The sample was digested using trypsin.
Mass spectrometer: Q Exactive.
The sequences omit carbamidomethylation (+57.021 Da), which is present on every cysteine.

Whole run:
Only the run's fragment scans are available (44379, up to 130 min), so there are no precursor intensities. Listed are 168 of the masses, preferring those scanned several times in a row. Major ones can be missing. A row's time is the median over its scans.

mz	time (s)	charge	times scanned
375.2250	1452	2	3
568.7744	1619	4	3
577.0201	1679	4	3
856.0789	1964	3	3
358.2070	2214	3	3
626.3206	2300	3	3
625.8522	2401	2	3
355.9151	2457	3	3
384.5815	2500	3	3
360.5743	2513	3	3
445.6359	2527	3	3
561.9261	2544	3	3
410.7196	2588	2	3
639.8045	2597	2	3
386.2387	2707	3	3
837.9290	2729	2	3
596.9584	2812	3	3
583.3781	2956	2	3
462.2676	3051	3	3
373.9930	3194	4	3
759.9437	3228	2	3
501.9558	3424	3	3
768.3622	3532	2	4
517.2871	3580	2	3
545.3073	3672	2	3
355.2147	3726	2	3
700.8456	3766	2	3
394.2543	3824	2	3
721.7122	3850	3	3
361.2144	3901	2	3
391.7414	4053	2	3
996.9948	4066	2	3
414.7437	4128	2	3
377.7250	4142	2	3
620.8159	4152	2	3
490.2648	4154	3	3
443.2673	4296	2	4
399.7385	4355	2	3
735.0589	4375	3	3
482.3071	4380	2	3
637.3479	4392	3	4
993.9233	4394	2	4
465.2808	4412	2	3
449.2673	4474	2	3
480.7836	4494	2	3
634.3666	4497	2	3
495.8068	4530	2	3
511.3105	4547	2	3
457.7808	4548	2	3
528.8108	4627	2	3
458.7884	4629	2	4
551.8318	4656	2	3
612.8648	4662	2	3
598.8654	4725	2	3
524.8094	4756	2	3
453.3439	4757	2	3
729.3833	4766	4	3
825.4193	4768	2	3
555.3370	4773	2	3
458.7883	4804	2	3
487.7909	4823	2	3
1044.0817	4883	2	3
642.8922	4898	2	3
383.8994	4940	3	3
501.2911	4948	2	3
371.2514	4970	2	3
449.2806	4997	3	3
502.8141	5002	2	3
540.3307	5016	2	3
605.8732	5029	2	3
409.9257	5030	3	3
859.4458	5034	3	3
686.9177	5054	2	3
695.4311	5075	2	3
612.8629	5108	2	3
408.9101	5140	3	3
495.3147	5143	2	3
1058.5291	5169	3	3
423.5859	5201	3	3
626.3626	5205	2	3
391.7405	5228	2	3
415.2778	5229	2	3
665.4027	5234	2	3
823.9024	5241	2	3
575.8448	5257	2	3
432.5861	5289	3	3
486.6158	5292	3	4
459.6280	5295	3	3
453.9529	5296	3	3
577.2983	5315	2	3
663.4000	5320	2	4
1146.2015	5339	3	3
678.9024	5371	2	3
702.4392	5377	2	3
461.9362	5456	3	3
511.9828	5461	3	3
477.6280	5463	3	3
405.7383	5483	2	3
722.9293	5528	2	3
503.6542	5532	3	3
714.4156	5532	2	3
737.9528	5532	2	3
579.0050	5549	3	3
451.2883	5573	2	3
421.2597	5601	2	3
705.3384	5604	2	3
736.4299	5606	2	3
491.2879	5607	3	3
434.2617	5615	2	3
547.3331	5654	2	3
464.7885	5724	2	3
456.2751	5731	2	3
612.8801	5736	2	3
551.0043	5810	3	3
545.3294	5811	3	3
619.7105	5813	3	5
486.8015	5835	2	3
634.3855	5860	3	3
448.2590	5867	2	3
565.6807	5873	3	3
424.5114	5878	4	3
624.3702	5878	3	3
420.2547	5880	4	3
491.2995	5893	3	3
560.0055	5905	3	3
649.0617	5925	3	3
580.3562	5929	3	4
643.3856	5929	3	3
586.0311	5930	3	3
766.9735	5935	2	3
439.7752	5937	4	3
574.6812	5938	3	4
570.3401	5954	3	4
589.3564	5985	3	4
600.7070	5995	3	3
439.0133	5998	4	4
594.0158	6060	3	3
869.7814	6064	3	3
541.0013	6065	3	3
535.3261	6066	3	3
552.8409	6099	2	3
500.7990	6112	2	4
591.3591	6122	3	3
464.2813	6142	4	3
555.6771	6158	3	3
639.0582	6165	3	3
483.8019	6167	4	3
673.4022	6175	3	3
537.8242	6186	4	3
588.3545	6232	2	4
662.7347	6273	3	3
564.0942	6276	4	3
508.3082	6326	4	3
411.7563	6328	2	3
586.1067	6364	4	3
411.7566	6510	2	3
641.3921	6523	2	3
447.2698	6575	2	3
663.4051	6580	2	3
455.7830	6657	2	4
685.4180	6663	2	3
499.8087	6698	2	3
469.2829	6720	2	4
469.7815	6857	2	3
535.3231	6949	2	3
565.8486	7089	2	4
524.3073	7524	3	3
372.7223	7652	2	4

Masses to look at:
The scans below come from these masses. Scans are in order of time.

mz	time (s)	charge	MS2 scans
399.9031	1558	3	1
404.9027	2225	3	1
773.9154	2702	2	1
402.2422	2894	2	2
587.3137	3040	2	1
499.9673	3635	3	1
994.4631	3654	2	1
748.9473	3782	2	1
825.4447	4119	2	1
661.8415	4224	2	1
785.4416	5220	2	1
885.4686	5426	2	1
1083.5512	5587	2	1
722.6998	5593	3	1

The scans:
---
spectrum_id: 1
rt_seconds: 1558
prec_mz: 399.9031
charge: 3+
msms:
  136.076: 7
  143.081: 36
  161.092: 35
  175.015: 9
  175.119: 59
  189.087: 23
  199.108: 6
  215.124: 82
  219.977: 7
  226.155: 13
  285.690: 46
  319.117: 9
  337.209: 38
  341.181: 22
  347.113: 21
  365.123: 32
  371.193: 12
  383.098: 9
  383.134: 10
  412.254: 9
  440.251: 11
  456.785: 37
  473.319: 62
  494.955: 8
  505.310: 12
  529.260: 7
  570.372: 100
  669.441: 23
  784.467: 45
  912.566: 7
Possible identities:
1) STPKDVPGLKR	0.99
What each peak is:
570.37	y5
473.32	y4
175.12	y1
285.69	y5^2
784.47	y7
337.21	y9^3
456.79	y8^2
161.09	a2
189.09	b2
669.44	y6
341.18	int(PKD)
226.16	int(PK)
505.31	y9^2
440.25	int(PKDV)
912.57	y8
529.26	b5
199.11	b4-NH3^2

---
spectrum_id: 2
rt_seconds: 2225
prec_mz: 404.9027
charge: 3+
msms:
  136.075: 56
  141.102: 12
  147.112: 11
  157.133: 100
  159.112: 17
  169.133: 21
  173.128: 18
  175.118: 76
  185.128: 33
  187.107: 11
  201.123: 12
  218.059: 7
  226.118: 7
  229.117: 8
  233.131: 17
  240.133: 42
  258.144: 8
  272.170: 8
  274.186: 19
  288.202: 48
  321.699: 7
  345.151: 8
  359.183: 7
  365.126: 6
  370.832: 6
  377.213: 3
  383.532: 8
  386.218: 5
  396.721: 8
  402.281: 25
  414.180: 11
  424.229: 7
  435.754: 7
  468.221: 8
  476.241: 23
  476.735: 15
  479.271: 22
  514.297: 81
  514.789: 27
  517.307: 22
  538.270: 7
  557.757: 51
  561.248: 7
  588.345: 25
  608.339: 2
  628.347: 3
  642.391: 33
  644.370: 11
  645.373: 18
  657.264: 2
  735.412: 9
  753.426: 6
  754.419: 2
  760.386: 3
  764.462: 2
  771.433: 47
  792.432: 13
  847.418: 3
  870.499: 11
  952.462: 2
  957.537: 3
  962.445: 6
Possible identities:
1) ALASVEKPEIR	0.99
What each peak is:
157.13	a2
514.30	y4
175.12	y1
288.20	y2
771.43	y6
240.13	int(EK-H2O)
642.39	y5
185.13	b2
514.79	y9^2
479.27	y8^2
159.11	int(SV-CO)
201.12	int(VE-CO)
870.50	y7
187.11	int(SV)
258.14	int(EK)
229.12	int(VE)
435.75	y7^2
321.70	y5^2
753.43	y6-H2O
386.22	y6^2
377.21	y6-H2O^2
957.54	y8

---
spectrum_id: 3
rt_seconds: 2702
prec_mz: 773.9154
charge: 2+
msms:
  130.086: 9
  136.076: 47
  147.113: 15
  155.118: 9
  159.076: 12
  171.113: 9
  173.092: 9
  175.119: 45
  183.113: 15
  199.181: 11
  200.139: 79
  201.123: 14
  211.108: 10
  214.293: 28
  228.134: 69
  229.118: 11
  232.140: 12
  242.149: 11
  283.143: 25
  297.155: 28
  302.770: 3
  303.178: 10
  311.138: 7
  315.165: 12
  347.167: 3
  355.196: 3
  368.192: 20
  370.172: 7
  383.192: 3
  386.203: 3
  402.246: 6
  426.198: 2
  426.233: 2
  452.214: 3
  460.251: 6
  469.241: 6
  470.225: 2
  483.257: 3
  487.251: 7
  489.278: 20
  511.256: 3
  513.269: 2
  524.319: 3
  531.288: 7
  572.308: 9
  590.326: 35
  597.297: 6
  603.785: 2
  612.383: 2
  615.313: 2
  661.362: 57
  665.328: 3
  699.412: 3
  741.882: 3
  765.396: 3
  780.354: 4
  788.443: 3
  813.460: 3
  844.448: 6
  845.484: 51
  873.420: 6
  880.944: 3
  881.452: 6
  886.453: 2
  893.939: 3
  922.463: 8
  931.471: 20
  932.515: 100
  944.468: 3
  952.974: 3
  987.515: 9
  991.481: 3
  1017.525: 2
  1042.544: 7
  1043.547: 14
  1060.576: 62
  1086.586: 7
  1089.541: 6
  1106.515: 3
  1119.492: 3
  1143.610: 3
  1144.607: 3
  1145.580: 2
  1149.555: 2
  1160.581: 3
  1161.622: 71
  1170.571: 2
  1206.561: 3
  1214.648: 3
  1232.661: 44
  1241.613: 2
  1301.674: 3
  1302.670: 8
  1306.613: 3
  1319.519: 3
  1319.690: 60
Possible identities:
1) NLSATQSALATSVQR	0.99
What each peak is:
932.52	y9
200.14	a2
1161.62	y11
228.13	b2
1060.58	y10
1319.69	y13
661.36	y6
845.48	y8
175.12	y1
1232.66	y12
590.33	y5
297.16	b3-H2O
368.19	b4-H2O
489.28	y4
183.11	int(LS-H2O)
1043.55	y10-NH3
201.12	int(LS)
315.17	b3
159.08	int(SA)
303.18	y2
211.11	b2-NH3
173.09	int(AT)
1302.67	y13-NH3
487.25	b5
469.24	b5-H2O
402.25	y3
597.30	b6-H2O
1144.61	y11-H2O M+1
1301.67	y13-H2O
1143.61	y11-H2O
765.40	prec-NH3^2
1214.65	y12-H2O
386.20	b4
470.23	b5-NH3
1145.58	b12
615.31	b6

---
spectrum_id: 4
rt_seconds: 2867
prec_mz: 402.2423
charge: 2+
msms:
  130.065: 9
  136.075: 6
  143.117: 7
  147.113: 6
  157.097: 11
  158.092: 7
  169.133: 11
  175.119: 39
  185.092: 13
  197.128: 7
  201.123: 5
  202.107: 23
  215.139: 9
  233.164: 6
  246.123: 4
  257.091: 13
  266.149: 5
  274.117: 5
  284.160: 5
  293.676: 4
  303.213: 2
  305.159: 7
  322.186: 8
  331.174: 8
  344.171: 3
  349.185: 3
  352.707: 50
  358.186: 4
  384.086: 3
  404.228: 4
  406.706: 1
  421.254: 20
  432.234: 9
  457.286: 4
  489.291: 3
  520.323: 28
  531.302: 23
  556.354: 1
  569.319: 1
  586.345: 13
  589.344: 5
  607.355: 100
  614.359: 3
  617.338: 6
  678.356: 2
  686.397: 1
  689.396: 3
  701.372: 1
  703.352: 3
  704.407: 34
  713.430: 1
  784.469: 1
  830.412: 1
Possible identities:
1) VPSVVFR	0.99
What each peak is:
607.36	y5
352.71	y6^2
175.12	y1
704.41	y6
520.32	y4
421.25	y3
185.09	int(PS)
169.13	a2
157.10	int(PS-CO)
322.19	y2
305.16	y2-NH3
197.13	b2
158.09	y1-NH3
589.34	y5-H2O
284.16	b3
266.15	b3-H2O
404.23	y3-NH3
686.40	y6-H2O

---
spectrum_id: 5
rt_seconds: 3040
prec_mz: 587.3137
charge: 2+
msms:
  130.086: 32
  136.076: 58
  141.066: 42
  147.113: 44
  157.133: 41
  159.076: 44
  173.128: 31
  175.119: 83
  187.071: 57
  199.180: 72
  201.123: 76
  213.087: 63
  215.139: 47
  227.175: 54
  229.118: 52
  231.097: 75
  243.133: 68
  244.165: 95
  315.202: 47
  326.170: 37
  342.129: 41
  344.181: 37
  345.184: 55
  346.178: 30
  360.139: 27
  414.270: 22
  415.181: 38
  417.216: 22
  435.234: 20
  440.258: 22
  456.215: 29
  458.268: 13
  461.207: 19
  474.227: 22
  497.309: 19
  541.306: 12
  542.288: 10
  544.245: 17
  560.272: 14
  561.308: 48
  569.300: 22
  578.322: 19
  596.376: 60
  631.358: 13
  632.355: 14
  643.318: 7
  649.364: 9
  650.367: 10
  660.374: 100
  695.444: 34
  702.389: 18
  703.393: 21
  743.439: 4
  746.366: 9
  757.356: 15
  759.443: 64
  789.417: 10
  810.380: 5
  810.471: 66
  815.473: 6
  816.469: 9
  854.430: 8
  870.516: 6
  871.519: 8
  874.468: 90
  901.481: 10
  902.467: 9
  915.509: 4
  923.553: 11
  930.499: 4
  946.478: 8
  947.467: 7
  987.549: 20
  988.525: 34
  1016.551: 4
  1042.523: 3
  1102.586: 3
Possible identities:
1) ADLDVVM[Oxidation]VAPK	0.50
2) ADIDVVM[Oxidation]VAPK	0.50
Leucine and isoleucine cannot be told apart here.
What each peak is for the first candidate:
660.37	y6
244.17	y2
874.47	y8
810.47	y8-CH4SO
759.44	y7
596.38	y6-CH4SO
187.07	b2
561.31	y5
315.20	y3
147.11	y1
159.08	a2
415.18	b4
695.44	y7-CH4SO
130.09	y1-NH3
346.18	int(VVM[Oxidation])
417.22	int(VM[Oxidation]VA)
414.27	y4
987.55	y9
497.31	y5-CH4SO
461.21	int(DVVM[Oxidation])
923.55	y9-CH4SO
1102.59	y10

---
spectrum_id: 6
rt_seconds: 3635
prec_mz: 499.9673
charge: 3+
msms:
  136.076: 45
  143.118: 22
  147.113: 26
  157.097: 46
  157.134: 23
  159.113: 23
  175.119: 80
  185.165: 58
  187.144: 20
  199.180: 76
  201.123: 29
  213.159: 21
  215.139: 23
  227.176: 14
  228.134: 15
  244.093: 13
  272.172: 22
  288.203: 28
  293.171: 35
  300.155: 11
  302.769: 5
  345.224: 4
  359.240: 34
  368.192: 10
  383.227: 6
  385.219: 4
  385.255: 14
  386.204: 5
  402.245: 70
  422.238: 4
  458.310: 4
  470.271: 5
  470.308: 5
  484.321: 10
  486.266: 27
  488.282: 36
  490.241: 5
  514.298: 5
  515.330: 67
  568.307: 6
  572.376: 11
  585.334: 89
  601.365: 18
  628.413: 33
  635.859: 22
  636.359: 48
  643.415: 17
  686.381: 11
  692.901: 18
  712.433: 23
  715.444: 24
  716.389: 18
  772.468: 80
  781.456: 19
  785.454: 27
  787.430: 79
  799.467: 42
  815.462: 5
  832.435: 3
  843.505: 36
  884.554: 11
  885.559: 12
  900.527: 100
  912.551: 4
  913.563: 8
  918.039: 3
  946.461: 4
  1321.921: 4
Possible identities:
1) LITRLDSLPEAIR as its M+1 isotope	0.99
What each peak is:
585.33	y5
175.12	y1
199.18	a2
636.36	y11^2 M+1
799.47	b7
488.28	y4
293.17	y5^2
359.24	y3
288.20	y2
785.45	y7
486.27	int(TRLD)
712.43	b6
635.86	y11^2
781.46	b7-H2O
227.18	b2
885.56	a8 M+1
884.55	a8
484.32	b4
913.56	b8 M+1
568.31	y5-NH3
470.27	y4-H2O
385.22	int(RLD)
912.55	b8

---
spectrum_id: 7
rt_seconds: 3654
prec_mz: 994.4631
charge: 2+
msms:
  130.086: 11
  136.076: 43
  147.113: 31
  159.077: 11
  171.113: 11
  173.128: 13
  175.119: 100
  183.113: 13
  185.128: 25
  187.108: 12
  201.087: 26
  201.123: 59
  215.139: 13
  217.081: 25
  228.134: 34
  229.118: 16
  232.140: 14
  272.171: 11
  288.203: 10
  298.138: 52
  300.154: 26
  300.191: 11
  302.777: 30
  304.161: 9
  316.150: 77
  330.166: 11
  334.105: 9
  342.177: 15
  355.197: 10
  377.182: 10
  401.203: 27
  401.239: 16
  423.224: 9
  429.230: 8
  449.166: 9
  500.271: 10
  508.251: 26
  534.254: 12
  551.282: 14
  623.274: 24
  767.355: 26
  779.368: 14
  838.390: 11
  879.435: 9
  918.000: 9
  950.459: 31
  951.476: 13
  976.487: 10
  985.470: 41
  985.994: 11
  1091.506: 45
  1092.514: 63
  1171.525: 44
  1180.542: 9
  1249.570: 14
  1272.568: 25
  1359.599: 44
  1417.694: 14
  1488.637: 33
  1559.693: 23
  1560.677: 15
Possible identities:
1) VTDIAESTGEFASEQFEK	0.99
What each peak is:
316.15	b3
201.12	b2
298.14	b3-H2O
1171.53	y10
1359.60	y12
985.47	y8
1488.64	y13
147.11	y1
401.20	int(TDIA)
767.36	y6
300.15	int(DIA)
1272.57	y11
1559.69	y14
401.24	a4
551.28	y4
183.11	b2-H2O
173.13	a2
534.25	y4-NH3
330.17	int(TDI)
838.39	y7
130.09	y1-NH3
500.27	b5
423.22	y3
429.23	b4

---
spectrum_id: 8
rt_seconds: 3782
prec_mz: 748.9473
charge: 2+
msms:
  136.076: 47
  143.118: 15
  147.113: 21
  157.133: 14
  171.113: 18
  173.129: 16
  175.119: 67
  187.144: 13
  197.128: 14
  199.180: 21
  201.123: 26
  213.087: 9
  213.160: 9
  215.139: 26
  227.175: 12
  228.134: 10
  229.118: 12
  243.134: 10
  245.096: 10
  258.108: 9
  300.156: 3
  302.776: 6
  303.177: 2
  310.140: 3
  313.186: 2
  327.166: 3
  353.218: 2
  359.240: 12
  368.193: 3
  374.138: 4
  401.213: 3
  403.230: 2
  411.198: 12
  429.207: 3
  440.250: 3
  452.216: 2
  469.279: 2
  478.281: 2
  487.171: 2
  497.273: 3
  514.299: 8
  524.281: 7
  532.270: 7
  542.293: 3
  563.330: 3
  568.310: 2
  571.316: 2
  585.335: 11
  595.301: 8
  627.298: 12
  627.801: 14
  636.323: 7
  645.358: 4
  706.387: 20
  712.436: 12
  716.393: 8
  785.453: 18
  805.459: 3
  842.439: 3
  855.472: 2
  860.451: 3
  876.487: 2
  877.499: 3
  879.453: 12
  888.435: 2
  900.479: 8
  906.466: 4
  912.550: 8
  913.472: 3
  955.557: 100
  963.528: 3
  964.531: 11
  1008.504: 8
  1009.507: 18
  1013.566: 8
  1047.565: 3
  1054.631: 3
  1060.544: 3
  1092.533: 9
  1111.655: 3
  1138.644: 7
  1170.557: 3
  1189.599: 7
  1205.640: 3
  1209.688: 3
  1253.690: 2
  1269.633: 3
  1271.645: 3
Possible identities:
1) LITRLDSLPEAIR	0.95
What each peak is:
175.12	y1
199.18	a2
785.45	y7
712.44	b6
359.24	y3
227.18	b2
585.34	y5
900.48	y8
1013.57	y9
912.55	b8
1138.64	b10
1209.69	b11
1253.69	y11-NH3
568.31	y5-NH3

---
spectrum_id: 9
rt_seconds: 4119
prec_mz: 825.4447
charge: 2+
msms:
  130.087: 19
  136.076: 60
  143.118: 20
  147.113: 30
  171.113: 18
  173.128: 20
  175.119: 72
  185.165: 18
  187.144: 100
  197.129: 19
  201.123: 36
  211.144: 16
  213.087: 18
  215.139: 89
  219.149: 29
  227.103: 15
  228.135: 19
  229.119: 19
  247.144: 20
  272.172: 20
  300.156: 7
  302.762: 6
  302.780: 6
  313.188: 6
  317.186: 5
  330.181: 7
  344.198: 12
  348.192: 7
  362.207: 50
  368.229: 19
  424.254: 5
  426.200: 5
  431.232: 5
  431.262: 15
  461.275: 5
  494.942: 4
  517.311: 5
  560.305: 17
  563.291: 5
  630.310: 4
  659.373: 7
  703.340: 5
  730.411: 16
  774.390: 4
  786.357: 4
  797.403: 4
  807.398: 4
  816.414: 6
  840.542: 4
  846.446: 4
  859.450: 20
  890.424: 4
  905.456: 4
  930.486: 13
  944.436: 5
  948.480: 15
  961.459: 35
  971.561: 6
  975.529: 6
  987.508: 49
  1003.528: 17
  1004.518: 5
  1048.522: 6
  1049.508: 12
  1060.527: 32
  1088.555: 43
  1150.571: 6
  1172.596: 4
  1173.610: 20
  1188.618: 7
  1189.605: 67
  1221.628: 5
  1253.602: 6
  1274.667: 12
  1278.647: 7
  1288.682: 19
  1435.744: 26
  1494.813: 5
Possible identities:
1) TIFVTTGAEAVENAVK	0.99
What each peak is:
187.14	a2
215.14	b2
1189.61	y12
362.21	b3
987.51	y10
1088.56	y11
201.12	int(VT)
147.11	y1
219.15	int(FV-CO)
1435.74	y14
859.45	y8
173.13	int(VT-CO)
247.14	int(FV)
143.12	int(AV-CO)
229.12	int(VE)
130.09	y1-NH3
197.13	b2-H2O
1288.68	y13
171.11	int(AV)
560.31	y5
730.41	y7
431.26	y4
930.49	y9
344.20	b3-H2O
348.19	int(FVT)
300.16	int(EAV)
659.37	y6
330.18	int(FVT-H2O)
461.28	b4

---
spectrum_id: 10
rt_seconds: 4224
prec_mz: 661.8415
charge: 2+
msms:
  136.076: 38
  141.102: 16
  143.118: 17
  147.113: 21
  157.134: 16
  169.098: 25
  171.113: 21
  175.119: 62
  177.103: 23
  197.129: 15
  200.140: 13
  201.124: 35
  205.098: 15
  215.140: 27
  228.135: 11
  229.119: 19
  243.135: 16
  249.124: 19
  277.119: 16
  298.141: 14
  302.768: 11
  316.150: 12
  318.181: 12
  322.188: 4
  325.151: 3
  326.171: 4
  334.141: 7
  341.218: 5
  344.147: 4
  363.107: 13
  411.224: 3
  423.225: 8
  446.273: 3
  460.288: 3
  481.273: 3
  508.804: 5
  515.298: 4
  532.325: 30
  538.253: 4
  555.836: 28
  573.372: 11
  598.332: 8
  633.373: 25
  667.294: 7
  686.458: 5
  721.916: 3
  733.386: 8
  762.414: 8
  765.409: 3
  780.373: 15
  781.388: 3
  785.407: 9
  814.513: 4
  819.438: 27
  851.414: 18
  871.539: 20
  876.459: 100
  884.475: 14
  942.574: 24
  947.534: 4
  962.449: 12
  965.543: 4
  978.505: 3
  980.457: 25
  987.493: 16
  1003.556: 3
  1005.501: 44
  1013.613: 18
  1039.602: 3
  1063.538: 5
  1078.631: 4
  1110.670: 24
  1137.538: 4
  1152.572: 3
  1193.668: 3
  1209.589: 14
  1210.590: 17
Possible identities:
1) LGFEGGQ[Deamidated]TPLFR	0.99
What each peak is:
876.46	y8
175.12	y1
1005.50	y9
532.33	y4
819.44	y7
633.37	y5
171.11	b2
1210.59	y11 M+1
143.12	a2
987.49	y9-H2O
1209.59	y11
318.18	b3
762.41	y6
334.14	int(GFE)
515.30	y4-NH3
322.19	y2
1152.57	y10

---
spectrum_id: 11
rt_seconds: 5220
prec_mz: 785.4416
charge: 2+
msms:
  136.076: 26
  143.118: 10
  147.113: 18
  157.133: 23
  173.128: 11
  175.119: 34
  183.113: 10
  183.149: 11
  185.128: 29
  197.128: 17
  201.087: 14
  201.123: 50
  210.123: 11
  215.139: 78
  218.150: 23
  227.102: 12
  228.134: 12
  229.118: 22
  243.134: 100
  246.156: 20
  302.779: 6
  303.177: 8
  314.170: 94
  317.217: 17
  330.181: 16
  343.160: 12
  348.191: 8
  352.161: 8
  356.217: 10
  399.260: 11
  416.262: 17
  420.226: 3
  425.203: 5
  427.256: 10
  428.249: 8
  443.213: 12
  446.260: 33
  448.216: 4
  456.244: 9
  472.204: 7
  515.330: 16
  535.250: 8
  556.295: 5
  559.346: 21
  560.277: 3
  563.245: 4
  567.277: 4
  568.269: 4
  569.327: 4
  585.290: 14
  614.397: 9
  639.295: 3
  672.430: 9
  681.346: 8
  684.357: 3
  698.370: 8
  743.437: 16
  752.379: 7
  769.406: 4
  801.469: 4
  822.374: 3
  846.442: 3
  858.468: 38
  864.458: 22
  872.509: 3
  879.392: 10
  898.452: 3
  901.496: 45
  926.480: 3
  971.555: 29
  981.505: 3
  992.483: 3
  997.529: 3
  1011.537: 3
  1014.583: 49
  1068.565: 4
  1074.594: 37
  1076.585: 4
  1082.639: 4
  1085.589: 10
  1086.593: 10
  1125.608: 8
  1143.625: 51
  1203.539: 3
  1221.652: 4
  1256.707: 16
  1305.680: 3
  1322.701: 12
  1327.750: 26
Possible identities:
1) IEALELDNLIEVAK	0.99
What each peak is:
243.13	b2
314.17	b3
215.14	a2
1143.63	y10
201.12	y2-NH3
1014.58	y9
901.50	y8
446.26	y4
185.13	int(AL)
1327.75	y12
157.13	int(AL-CO)
218.15	y2
229.12	int(LD)
559.35	y5
147.11	y1
317.22	y3
1256.71	y11
201.09	int(EA)
443.21	int(EALE)
343.16	int(LDN)
228.13	int(NL)
399.26	a4
427.26	b4
356.22	int(LEL)
456.24	int(LDNL)
672.43	y6
1125.61	y10-H2O
428.25	y4-H2O
472.20	int(ELDN)
556.30	b5
1011.54	b9
898.45	b8
Likely interfering peptide: AVDNVNDIIAPEIIGFDAADQR, 3+, precursor 786.07. Ions: y1 175.12, y2 303.18, y5 560.28, y7 822.37, y8 879.39, y9 992.48

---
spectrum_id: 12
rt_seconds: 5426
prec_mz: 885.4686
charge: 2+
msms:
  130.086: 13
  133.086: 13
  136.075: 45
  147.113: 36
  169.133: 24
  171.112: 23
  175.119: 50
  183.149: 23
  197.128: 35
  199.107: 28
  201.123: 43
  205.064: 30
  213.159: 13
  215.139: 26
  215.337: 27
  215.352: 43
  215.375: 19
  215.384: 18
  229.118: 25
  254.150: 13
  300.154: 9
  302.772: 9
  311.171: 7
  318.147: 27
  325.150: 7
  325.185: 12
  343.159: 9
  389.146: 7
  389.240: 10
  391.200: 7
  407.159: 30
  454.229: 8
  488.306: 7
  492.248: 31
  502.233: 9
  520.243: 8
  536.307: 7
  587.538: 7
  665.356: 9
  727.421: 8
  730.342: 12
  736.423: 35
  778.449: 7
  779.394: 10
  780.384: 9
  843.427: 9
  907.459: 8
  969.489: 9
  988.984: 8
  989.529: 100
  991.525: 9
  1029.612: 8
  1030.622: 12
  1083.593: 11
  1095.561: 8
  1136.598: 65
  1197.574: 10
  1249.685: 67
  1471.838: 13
Possible identities:
1) TTM[Oxidation]GILFPINEEFLK as its M+1 isotope	0.99
What each peak is:
989.53	y8
1249.69	y10
1136.60	y9
147.11	y1
492.25	a5
407.16	b4
318.15	int(M[Oxidation]GI)
130.09	y1-NH3
325.19	int(PIN)
730.34	int(PINEEF)
779.39	y6
665.36	y5
502.23	b5-H2O
343.16	b4-CH4SO
454.23	int(PINE)
520.24	b5
389.15	b4-H2O
536.31	y4

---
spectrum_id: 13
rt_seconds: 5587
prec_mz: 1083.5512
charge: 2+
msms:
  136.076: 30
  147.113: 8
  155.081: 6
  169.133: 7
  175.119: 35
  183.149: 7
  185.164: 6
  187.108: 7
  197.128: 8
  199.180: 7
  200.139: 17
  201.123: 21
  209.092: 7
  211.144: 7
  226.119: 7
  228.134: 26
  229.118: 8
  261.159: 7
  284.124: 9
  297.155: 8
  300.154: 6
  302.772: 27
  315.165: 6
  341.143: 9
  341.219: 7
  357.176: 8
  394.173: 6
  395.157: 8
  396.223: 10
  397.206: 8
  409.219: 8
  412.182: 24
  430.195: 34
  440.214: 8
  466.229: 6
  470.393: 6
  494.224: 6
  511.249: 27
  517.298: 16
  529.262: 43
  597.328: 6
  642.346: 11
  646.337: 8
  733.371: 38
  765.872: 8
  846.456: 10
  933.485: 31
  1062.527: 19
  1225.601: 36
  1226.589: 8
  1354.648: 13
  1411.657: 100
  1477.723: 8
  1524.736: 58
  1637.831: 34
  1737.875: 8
Possible identities:
1) DSVGAVILGEYESISEGDVVK	0.99
What each peak is:
1411.66	y13
1524.74	y14
529.26	b6
733.37	y7
1225.60	y11
1637.83	y15
430.20	b5
933.49	y9
136.08	imm. Y
511.25	b6-H2O
228.13	int(VGA)
412.18	b5-H2O
201.12	int(SI)
1062.53	y10
517.30	y5
1354.65	y12
642.35	b7
846.46	y8
284.12	b3-H2O
341.14	b4-H2O
147.11	y1
646.34	y6
187.11	int(SV)
341.22	int(GAVI)
300.15	int(LGE)
315.17	int(SVGA)

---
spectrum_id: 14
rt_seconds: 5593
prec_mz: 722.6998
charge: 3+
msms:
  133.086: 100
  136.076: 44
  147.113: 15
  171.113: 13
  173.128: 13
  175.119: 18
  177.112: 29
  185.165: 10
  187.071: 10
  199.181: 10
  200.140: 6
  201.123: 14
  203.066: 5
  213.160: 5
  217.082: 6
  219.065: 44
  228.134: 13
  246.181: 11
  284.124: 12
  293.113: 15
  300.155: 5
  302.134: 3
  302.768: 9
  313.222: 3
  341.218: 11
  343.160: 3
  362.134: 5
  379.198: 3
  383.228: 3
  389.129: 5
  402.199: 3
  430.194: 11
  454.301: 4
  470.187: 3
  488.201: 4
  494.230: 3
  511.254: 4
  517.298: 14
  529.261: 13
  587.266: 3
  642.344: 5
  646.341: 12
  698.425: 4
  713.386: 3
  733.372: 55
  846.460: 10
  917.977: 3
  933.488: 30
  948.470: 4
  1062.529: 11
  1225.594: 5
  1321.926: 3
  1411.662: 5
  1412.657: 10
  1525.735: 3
The same neutral mass as scan 13, at another charge and at about the same time. Recurring here: that scan's y5, y6, y7, y8, y9, y10, y11 and y13.
Possible identities:
1) DSVGAVILGEYESISEGDVVK	0.99
What each peak is:
733.37	y7
136.08	imm. Y
933.49	y9
147.11	y1
293.11	int(EY)
201.12	int(SI)
517.30	y5
173.13	y3^2
228.13	int(VGA)
529.26	b6
171.11	int(AV)
284.12	b3-H2O
646.34	y6
1062.53	y10
246.18	y2
341.22	int(GAVI)
430.19	b5
185.17	int(VI-CO)
187.07	int(GE)
846.46	y8
217.08	int(ES)
389.13	int(SEGD)
300.16	int(LGE)
1225.59	y11
213.16	int(VI)
1411.66	y13
642.34	b7
203.07	b2
511.25	b6-H2O
302.13	b3
402.20	a5

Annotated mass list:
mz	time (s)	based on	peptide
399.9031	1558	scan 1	STPKDVPGLKR
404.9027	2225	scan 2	ALASVEKPEIR
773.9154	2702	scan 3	NLSATQSALATSVQR
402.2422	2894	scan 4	VPSVVFR
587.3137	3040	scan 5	ADLDVVM[Oxidation]VAPK (I or L uncertain)
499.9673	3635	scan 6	LITRLDSLPEAIR as its M+1 isotope
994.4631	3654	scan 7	VTDIAESTGEFASEQFEK
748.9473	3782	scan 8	LITRLDSLPEAIR
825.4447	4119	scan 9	TIFVTTGAEAVENAVK
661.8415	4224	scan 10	LGFEGGQ[Deamidated]TPLFR
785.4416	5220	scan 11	IEALELDNLIEVAK
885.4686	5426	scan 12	TTM[Oxidation]GILFPINEEFLK as its M+1 isotope
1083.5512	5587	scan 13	DSVGAVILGEYESISEGDVVK
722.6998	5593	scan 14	DSVGAVILGEYESISEGDVVK